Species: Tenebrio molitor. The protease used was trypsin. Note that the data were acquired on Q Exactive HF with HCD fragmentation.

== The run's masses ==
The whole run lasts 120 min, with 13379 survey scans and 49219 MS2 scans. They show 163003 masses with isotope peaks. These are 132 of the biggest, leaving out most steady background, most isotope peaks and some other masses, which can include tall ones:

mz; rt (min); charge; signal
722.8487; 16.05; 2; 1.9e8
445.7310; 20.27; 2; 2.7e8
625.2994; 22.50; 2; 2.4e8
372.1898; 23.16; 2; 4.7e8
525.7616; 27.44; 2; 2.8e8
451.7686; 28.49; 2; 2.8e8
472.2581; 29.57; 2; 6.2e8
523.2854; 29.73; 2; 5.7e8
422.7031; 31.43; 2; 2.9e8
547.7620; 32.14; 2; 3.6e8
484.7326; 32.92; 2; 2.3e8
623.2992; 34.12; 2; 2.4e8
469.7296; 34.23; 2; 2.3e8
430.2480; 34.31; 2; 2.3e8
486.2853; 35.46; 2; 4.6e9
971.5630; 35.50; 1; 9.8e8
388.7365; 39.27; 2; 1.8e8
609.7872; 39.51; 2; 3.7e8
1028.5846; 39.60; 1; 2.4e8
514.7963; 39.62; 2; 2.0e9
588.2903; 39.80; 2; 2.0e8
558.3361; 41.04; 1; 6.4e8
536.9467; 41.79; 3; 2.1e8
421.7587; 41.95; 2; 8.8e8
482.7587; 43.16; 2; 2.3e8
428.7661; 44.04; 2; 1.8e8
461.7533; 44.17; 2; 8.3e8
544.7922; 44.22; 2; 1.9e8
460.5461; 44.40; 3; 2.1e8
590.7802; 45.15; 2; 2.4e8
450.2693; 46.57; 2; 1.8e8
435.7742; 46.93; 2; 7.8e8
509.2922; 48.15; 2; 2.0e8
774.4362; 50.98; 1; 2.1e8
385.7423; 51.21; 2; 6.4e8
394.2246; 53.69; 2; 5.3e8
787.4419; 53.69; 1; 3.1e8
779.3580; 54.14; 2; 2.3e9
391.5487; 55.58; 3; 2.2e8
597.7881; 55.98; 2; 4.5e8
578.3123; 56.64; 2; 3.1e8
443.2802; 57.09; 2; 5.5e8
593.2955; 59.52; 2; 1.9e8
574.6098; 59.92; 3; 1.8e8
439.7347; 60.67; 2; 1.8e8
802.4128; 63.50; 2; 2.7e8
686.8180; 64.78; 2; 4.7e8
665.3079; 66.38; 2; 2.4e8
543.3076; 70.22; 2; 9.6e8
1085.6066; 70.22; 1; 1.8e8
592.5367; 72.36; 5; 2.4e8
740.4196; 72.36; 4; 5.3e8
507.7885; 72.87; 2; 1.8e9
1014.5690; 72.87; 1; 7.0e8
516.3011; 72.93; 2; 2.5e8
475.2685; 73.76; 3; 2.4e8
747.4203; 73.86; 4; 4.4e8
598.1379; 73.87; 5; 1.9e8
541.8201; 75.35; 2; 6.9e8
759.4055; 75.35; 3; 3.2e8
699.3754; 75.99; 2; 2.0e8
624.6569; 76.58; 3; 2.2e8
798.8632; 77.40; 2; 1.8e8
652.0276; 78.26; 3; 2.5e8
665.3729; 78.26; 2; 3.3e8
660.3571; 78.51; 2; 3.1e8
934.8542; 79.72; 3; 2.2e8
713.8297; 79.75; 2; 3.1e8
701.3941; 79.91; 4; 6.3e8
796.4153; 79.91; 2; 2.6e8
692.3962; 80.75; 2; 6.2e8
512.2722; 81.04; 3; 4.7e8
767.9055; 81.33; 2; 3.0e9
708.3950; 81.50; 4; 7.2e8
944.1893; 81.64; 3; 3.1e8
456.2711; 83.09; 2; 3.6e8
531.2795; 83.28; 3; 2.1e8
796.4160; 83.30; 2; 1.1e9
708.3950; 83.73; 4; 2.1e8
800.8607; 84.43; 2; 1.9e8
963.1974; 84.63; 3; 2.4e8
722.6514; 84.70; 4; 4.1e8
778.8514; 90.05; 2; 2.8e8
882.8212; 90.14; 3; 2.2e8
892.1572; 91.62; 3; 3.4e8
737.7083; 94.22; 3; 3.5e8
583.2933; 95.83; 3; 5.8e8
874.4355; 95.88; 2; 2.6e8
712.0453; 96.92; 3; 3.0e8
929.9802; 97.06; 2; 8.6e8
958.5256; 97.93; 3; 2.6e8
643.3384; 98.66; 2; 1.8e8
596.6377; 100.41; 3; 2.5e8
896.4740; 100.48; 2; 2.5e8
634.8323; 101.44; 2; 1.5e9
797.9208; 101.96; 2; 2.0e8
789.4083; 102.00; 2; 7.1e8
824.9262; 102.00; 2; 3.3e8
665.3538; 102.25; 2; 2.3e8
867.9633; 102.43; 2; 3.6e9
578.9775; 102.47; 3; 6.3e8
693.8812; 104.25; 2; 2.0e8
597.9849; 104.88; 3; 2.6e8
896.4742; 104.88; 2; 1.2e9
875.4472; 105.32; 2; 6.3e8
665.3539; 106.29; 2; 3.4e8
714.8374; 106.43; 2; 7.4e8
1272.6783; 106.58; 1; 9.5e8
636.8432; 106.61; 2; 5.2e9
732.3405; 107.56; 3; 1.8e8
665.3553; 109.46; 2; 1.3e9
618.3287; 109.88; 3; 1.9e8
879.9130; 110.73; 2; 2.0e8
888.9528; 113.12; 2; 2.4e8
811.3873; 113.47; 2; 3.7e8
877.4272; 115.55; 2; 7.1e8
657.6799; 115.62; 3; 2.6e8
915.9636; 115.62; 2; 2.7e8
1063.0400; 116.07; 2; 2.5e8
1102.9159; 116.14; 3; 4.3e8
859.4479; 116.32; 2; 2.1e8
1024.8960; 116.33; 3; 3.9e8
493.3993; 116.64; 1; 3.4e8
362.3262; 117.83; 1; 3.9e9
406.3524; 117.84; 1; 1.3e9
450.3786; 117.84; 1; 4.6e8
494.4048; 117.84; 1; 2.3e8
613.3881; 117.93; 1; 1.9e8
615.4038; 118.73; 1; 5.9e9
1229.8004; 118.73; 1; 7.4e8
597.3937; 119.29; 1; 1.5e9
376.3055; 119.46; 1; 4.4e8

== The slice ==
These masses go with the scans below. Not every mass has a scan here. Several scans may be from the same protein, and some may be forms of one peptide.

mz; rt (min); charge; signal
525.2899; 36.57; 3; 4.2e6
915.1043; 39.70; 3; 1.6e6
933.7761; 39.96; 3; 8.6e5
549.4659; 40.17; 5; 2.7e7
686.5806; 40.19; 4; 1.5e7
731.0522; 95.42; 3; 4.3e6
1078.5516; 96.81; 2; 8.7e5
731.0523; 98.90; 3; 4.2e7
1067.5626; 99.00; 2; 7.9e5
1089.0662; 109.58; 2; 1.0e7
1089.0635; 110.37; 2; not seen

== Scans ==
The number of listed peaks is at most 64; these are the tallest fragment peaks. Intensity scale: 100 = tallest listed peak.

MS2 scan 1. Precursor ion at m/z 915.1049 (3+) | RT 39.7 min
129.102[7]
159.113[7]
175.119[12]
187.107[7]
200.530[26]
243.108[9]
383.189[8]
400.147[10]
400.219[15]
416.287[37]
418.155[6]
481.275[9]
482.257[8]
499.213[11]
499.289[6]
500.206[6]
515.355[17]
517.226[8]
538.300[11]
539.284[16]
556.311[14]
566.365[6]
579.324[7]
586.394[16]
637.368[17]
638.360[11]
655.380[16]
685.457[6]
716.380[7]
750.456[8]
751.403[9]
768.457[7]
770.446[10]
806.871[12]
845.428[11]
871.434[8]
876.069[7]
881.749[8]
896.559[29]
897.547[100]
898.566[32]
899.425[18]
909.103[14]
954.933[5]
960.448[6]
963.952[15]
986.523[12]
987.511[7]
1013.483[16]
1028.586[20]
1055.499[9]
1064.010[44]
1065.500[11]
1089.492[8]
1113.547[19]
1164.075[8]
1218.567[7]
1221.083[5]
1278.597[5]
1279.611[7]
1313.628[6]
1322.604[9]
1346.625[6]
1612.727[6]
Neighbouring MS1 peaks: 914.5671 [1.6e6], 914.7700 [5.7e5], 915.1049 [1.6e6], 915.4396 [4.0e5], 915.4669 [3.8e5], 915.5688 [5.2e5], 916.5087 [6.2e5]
Suggested sequence: VSDNTVTVEGKHEEKEDEHGFISR via the M+1 peak
Match confidence: secure, 99%
Close rivals: none found
Protein: SHSP domain-containing protein (GEV33_012672, A0A8J6H942)
Fragment matches:
ion	m/z
a(2)	159.113
y(1)	175.119
b(2)	187.107
internal-SDNT	418.155
b(5)-H2O	499.213
b(5)-NH3	500.206
b(5)	517.226
y(5)	579.324
y(6)	716.380
y(13) 2+	806.871
y(7)	845.428
y(23) 3+	881.749
y(15) 2+	899.425
prec-NH3 3+	909.103
y(16)-H2O 2+	954.933
y(8)	960.448
y(16) 2+	963.952
y(17) 2+	1013.483
y(18)-NH3 2+	1055.499
y(18) 2+	1064.010
y(9)	1089.492
y(19) 2+	1113.547
y(20) 2+	1164.075
y(21) 2+	1221.083
y(22) 2+	1278.597
y(11)	1346.625
y(13)	1612.727

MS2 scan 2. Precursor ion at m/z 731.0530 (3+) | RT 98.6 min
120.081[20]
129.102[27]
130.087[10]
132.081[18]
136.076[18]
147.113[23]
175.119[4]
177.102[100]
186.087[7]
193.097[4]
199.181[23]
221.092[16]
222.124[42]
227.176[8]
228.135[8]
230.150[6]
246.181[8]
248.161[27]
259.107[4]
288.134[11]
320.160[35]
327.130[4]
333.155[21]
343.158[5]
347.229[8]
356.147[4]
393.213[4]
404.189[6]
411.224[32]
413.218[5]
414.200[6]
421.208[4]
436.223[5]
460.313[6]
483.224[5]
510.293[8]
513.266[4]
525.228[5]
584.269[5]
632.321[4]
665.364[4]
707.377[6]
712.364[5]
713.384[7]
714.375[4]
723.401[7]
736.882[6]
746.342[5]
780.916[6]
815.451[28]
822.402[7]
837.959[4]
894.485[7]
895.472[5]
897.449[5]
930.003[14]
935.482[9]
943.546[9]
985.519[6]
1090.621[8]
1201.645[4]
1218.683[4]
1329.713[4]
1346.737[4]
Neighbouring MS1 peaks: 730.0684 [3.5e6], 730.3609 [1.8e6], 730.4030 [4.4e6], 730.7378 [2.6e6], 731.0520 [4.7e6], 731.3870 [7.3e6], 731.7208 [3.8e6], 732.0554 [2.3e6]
Suggested sequence: (cam)-FQANLDVQQFKPEEITVK
Match confidence: favoured, 70%
Close rivals: none found
Protein: SHSP domain-containing protein (GEV33_012672, A0A8J6H942), if the peptide is right
Fragment matches:
ion	m/z
imm F	120.081
y(1)-H2O	129.102
y(1)-NH3	130.087
y(1)	147.113
a(1)	177.102
internal-AN	186.087
internal-NL	228.135
y(2)	246.181
b(2)	333.155
y(3)	347.229
internal-PEE	356.147
b(3)	404.189
internal-ANLD	414.200
y(4)	460.313
y(11)-NH3 2+	665.364
y(12) 2+	723.401
b(6)	746.342
y(13) 2+	780.916
y(7)	815.451
y(15) 2+	894.485
y(16) 2+	930.003
y(8)	943.546
y(17)-NH3 2+	985.519
y(9)	1090.621
y(10)-NH3	1201.645
y(10)	1218.683
y(11)-NH3	1329.713
y(11)	1346.737

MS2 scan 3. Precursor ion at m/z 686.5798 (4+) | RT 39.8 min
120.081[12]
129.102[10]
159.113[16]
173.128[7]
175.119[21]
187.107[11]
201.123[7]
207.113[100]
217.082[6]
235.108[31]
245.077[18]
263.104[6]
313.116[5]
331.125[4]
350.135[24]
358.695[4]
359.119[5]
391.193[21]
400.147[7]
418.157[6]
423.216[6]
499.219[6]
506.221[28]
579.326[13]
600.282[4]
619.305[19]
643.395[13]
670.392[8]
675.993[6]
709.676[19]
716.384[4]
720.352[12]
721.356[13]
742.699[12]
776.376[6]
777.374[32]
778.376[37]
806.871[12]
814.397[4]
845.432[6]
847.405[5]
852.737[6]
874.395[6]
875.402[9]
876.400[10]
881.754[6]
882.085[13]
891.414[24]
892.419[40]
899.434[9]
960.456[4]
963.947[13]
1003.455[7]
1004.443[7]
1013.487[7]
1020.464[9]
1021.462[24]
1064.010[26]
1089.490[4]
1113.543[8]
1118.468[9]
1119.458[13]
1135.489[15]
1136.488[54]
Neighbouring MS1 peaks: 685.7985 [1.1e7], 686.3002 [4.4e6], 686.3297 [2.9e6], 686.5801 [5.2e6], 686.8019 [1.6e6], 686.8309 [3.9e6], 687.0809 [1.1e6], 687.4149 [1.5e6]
Suggested sequence: VSDNTVTVEGKHEEKEDEHGFISR via the M+1 peak
Match confidence: secure, 98%
Close rivals: none found
Protein: SHSP domain-containing protein (GEV33_012672, A0A8J6H942)
Fragment matches:
ion	m/z
imm F	120.081
a(2)	159.113
y(1)	175.119
b(2)	187.107
internal-DNT-H2O	313.116
internal-DNT	331.125
y(6) 2+	358.695
internal-SDNT	418.157
y(7) 2+	423.216
b(5)-H2O	499.219
y(5)	579.326
y(17) 3+	675.993
y(18) 3+	709.676
y(6)	716.384
y(19) 3+	742.699
y(20) 3+	776.376
y(13) 2+	806.871
y(21) 3+	814.397
y(7)	845.432
y(22) 3+	852.737
y(23) 3+	881.754
y(23) 3+ isotope	882.085
y(15) 2+	899.434
y(8)	960.456
y(16) 2+	963.947
y(17) 2+	1013.487
y(18) 2+	1064.010
y(9)	1089.490
y(19) 2+	1113.543

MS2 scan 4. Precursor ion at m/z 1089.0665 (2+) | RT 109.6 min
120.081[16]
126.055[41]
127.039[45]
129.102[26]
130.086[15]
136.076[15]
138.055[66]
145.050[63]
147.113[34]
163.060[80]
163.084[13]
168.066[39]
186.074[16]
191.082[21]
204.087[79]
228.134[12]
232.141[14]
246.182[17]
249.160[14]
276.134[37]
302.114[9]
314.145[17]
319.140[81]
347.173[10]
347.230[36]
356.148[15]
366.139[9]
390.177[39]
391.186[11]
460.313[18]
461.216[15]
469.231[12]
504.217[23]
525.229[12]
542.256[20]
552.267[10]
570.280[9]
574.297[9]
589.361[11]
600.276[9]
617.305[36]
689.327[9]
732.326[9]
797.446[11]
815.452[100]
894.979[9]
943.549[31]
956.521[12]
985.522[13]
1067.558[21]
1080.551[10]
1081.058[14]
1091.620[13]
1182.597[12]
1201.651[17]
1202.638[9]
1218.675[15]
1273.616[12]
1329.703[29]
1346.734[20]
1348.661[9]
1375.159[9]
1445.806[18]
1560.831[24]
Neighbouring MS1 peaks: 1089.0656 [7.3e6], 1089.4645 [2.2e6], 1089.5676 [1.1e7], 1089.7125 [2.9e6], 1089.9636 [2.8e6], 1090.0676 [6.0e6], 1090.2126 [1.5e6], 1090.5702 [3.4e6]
Suggested sequence: (carb)-FQANLDVQQFKPEEITVK
Match confidence: probable, 90%
Close rivals: none found
Protein: SHSP domain-containing protein (GEV33_012672, A0A8J6H942)
Fragment matches:
ion	m/z
imm F	120.081
y(1)-H2O	129.102
y(1)-NH3	130.086
y(1)	147.113
a(1)	163.084
b(1)	191.082
internal-NL	228.134
y(2)	246.182
internal-QF	276.134
b(2)-NH3	302.114
internal-QAN	314.145
b(2)	319.140
y(3)	347.230
internal-PEE	356.148
b(3)	390.177
y(4)	460.313
internal-PEEI	469.231
b(4)	504.217
internal-PEEIT	570.280
y(5)	589.361
b(5)-NH3	600.276
b(5)	617.305
b(6)	732.326
y(7)-H2O	797.446
y(7)	815.452
y(8)	943.549
y(17)-NH3 2+	985.522
prec-NH3 2+	1080.551
prec-NH3 2+ isotope	1081.058
y(10)-NH3	1201.651
y(10)	1218.675
y(11)-NH3	1329.703
y(11)	1346.734
y(12)	1445.806
y(13)	1560.831

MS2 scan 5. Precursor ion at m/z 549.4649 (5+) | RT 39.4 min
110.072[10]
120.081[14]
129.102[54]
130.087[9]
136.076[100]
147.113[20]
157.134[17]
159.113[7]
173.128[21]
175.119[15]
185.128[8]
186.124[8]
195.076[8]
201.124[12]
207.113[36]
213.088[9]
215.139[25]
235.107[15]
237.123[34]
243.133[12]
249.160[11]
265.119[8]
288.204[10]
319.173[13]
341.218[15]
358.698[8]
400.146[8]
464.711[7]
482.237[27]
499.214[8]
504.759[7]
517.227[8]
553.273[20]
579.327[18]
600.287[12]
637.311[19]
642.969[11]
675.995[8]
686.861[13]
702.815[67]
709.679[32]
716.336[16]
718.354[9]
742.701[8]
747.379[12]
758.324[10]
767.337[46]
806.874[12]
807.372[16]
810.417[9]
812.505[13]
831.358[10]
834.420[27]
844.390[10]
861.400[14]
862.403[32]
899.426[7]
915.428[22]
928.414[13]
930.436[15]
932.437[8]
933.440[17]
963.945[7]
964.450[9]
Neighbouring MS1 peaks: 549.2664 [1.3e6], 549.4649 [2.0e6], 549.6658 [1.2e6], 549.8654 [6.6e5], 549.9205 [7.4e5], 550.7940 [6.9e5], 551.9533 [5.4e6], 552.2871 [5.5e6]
Suggested sequence: VSDNTVTVEGKHEEKEDEHGFISR via the M+1 peak
Match confidence: probable, 90%
Close rivals: none found
Protein: SHSP domain-containing protein (GEV33_012672, A0A8J6H942)
Fragment matches:
ion	m/z
imm H	110.072
imm F	120.081
a(2)	159.113
y(1)	175.119
y(6) 2+	358.698
b(5)-H2O	499.214
b(5)	517.227
y(5)	579.327
y(16) 3+	642.969
y(17) 3+	675.995
y(18) 3+	709.679
y(19) 3+	742.701
y(13) 2+	806.874
y(13) 2+ isotope	807.372
y(14)-NH3 2+	862.403
y(15) 2+	899.426
y(16) 2+	963.945
y(16) 2+ isotope	964.450

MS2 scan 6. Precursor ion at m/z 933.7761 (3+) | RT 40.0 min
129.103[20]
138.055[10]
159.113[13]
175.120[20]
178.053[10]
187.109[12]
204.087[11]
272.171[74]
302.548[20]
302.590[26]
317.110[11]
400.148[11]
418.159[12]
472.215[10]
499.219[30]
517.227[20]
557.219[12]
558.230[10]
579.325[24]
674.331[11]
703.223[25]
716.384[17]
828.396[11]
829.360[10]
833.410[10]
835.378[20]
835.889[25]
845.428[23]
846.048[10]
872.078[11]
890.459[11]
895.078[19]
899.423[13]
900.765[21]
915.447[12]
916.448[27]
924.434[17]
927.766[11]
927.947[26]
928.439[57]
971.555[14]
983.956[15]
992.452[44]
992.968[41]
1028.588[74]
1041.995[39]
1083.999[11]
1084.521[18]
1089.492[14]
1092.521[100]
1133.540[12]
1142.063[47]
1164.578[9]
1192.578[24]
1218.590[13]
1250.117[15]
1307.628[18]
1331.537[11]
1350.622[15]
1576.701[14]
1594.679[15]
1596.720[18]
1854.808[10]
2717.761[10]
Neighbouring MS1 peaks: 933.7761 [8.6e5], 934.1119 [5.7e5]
Suggested sequence: VSDNTVTVEGKH(cam)EEKEDEHGFISR
Match confidence: outside chance, 35%
Close rivals: VSDNTVTVEGKHEE(cam)KEDEHGFISR, outside chance, 15%; VSDNTVTVEGKHE(cam)EKEDEHGFISR, outside chance, 15%; VSDNTVTVEGKHEEK(cam)EDEHGFISR, outside chance, 5%
The fragments leave the site open.
Protein: SHSP domain-containing protein (GEV33_012672, A0A8J6H942), if the peptide is right
Fragment matches (best match):
ion	m/z
a(2)	159.113
y(1)	175.120
b(2)	187.109
internal-SDN	317.110
internal-SDNT	418.159
y(8)-NH3 2+	472.215
b(5)-H2O	499.219
b(5)	517.227
y(5)	579.325
y(6)	716.384
y(7)-NH3	828.396
y(13) 2+	835.378
y(7)	845.428
y(14) 2+	899.423
prec-H2O 3+	927.766
y(15) 2+	927.947
b(9)-NH3	928.439
y(16)-NH3 2+	983.956
y(16) 2+	992.452
y(17) 2+	1041.995
y(18)-NH3 2+	1083.999
y(9)	1089.492
y(18) 2+	1092.521
y(19)-NH3 2+	1133.540
y(19) 2+	1142.063
y(20) 2+	1192.578
b(12)-NH3	1307.628
y(23) 2+	1350.622

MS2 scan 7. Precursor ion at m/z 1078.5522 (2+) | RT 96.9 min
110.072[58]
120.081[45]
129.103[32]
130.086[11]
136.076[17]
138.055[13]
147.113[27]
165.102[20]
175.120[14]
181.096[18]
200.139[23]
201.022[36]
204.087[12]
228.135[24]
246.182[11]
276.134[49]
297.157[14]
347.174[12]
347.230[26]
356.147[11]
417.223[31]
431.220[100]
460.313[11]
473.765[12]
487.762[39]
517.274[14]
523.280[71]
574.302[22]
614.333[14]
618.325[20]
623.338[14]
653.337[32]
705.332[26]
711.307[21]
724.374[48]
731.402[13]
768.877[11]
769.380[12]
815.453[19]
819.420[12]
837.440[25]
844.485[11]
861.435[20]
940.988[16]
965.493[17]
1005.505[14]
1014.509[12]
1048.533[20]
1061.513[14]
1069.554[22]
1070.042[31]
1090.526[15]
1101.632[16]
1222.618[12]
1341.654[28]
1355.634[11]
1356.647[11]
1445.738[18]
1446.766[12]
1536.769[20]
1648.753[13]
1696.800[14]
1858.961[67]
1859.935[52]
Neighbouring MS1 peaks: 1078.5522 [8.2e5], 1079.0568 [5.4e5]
Relative to scan 4, the neutral mass is about 21.03 Da lighter. The peaks in common include scan 4's y(1), y(2), y(3), y(4) and y(7). Moved by the same mass: that scan's b(6) to 711.307.
Suggested sequence: FQANLDVQQFKPEEITVK with a sodium ion in place of a proton (+21.982 Da) (unlocalised)
Match confidence: probable, 90%
Close rivals: none found
Protein: SHSP domain-containing protein (GEV33_012672, A0A8J6H942)
Fragment matches:
ion	m/z
imm F	120.081
y(1)-H2O	129.103
y(1)-NH3	130.086
y(1)	147.113
y(2)	246.182
b(2)	276.134
b(3)	347.174
y(3)	347.230
internal-PEE	356.147
y(4)	460.313
b(5)	574.302
b(6)	711.307
y(7)	815.453
y(16) 2+	940.988
b(17) 2+	1005.505
prec-H2O 2+	1069.554
prec-NH3 2+	1070.042
b(11)	1341.654
b(14)	1696.800

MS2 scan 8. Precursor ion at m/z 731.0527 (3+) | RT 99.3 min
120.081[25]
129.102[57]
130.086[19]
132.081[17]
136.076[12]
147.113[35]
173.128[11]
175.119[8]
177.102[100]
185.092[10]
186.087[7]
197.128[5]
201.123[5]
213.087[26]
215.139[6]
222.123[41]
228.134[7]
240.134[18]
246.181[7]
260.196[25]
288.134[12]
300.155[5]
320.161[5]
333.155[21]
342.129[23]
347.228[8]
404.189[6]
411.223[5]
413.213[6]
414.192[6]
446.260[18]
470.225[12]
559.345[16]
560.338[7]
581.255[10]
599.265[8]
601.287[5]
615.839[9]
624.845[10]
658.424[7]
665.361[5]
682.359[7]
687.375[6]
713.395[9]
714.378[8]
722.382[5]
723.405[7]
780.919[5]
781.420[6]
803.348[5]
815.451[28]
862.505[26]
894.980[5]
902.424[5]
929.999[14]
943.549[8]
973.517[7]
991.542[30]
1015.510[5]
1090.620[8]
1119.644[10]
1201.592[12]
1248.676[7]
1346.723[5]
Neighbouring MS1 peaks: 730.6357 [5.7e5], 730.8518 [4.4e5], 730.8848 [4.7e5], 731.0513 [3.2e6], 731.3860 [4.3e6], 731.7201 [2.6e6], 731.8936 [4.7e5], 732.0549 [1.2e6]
Compared with scan 4, this peptide measures about 14.02 Da heavier. Recurring here: that scan's y(1), y(2), y(3), y(7), y(8) and y(11). Moved by the same mass: scan 4's b(2) to 333.155, b(3) to 404.189.
Suggested sequence: (cam)-FQANLDVQQFKPEEITVK
Match confidence: favoured, 70%
Close rivals: none found
Protein: SHSP domain-containing protein (GEV33_012672, A0A8J6H942), if the peptide is right
Fragment matches:
ion	m/z
imm F	120.081
y(1)-H2O	129.102
y(1)-NH3	130.086
y(1)	147.113
a(1)	177.102
y(2)	246.181
b(2)	333.155
y(3)	347.228
b(3)	404.189
y(11)-NH3 2+	665.361
y(12) 2+	723.405
y(13) 2+	780.919
y(13) 2+ isotope	781.420
y(7)	815.451
y(16) 2+	929.999
y(8)	943.549
y(9)	1090.620
y(11)	1346.723

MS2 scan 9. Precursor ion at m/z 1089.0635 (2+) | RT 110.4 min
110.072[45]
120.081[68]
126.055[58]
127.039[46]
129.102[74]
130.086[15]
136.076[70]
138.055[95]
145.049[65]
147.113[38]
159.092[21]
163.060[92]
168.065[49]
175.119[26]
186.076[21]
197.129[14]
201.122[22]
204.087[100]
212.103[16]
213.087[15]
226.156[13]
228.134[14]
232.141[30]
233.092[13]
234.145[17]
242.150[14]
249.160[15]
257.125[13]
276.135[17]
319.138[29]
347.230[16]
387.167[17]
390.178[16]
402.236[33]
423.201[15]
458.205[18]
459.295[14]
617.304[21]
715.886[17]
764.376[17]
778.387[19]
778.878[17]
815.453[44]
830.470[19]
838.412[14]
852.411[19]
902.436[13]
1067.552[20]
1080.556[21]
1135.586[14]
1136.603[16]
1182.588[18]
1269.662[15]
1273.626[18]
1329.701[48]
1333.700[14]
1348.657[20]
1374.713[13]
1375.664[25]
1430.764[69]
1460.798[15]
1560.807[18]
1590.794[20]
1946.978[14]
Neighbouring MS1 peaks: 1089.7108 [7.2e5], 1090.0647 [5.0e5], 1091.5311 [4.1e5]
Suggested sequence: (carb)-FQANLDVQQFKPEEITVK
Match confidence: uncertain, 40%
Close rivals: none found
Protein: SHSP domain-containing protein (GEV33_012672, A0A8J6H942), if the peptide is right
Fragment matches:
ion	m/z
imm F	120.081
y(1)-H2O	129.102
y(1)-NH3	130.086
y(1)	147.113
b(2)	319.138
y(3)	347.230
b(3)	390.178
b(5)	617.304
y(7)	815.453
prec-NH3 2+	1080.556
y(11)-NH3	1329.701
y(13)	1560.807

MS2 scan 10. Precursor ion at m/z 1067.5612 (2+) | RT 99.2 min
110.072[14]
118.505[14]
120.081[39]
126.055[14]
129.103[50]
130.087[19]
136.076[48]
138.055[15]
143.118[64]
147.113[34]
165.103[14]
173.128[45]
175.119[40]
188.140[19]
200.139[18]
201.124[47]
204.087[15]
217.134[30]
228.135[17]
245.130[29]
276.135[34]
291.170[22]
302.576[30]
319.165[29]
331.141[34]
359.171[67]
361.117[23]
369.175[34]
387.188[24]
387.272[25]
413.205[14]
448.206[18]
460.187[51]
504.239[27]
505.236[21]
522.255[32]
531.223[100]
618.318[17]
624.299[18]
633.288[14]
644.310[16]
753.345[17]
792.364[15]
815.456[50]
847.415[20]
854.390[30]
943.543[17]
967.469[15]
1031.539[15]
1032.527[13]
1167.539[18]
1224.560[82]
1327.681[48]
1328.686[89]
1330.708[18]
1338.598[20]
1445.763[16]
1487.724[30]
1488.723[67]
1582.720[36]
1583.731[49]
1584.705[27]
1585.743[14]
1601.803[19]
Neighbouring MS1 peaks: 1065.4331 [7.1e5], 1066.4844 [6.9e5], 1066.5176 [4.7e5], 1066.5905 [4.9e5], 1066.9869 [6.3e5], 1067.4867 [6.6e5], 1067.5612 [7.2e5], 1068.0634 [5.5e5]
Against scan 7, this peptide measures about 21.98 Da lighter. The peaks in common include scan 7's b(2), y(1) and y(7).
Suggested sequence: FQANLDVQQFKPEEITVK
Match confidence: uncertain, 60%
Close rivals: none found
Protein: SHSP domain-containing protein (GEV33_012672, A0A8J6H942), if the peptide is right
Fragment matches:
ion	m/z
imm F	120.081
y(1)-H2O	129.103
y(1)-NH3	130.087
y(1)	147.113
b(2)	276.135
y(7)	815.456
y(8)	943.543

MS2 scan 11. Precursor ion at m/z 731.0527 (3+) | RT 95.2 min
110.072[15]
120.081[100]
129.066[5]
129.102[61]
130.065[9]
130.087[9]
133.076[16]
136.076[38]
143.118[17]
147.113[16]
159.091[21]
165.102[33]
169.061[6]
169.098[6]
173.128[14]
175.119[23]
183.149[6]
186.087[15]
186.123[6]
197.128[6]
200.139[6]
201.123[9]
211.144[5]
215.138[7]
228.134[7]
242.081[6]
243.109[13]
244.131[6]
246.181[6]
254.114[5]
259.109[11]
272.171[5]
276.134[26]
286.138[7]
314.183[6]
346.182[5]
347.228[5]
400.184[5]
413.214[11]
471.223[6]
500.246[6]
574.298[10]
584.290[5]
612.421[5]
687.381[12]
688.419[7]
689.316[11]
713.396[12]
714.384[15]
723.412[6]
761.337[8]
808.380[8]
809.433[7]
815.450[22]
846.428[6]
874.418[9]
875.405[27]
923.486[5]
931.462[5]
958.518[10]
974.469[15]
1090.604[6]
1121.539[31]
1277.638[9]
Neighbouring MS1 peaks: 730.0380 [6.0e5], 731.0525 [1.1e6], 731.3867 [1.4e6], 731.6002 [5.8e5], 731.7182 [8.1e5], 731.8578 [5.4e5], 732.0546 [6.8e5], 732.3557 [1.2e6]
Suggested sequence: FQANLD(cam)VQQFKPEEITVK
Match confidence: outside chance, 35%
Close rivals: none found
Protein: SHSP domain-containing protein (GEV33_012672, A0A8J6H942), if the peptide is right
Fragment matches:
ion	m/z
imm F	120.081
y(1)-H2O	129.102
y(1)-NH3	130.087
y(1)	147.113
y(2)	246.181
b(2)-NH3	259.109
b(2)	276.134
y(3)	347.228
internal-NLD(cam)	400.184
internal-ANLD(cam)	471.223
b(5)	574.298
y(13) 2+	809.433
y(7)	815.450
y(16) 2+	958.518
y(9)	1090.604

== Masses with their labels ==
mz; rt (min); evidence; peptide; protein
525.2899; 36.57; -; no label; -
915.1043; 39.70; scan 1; VSDNTVTVEGKHEEKEDEHGFISR via the M+1 peak; SHSP domain-containing protein (A0A8J6H942)
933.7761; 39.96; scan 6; VSDNTVTVEGKH(cam)EEKEDEHGFISR (only a guess); SHSP domain-containing protein (A0A8J6H942), if the peptide is right
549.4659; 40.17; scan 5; VSDNTVTVEGKHEEKEDEHGFISR via the M+1 peak; SHSP domain-containing protein (A0A8J6H942)
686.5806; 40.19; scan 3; VSDNTVTVEGKHEEKEDEHGFISR via the M+1 peak; SHSP domain-containing protein (A0A8J6H942)
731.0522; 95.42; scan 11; FQANLD(cam)VQQFKPEEITVK (only a guess); SHSP domain-containing protein (A0A8J6H942), if the peptide is right
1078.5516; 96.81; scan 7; FQANLDVQQFKPEEITVK + a sodium ion in place of a proton (+21.982 Da) (site open); SHSP domain-containing protein (A0A8J6H942)
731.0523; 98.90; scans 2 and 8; (cam)-FQANLDVQQFKPEEITVK (uncertain); SHSP domain-containing protein (A0A8J6H942), if the peptide is right
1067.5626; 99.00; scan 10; FQANLDVQQFKPEEITVK (uncertain); SHSP domain-containing protein (A0A8J6H942), if the peptide is right
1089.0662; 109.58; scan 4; (carb)-FQANLDVQQFKPEEITVK; SHSP domain-containing protein (A0A8J6H942)
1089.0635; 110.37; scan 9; (carb)-FQANLDVQQFKPEEITVK (only a guess); SHSP domain-containing protein (A0A8J6H942), if the peptide is right

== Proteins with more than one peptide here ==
- Scans 1, 3, 4, 5 and 7: 2 peptides of SHSP domain-containing protein (GEV33_012672, A0A8J6H942). These scans cover residues 75-116 of its 185 residues. Scans 2, 6, 8, 9, 10 and 11 may belong here too.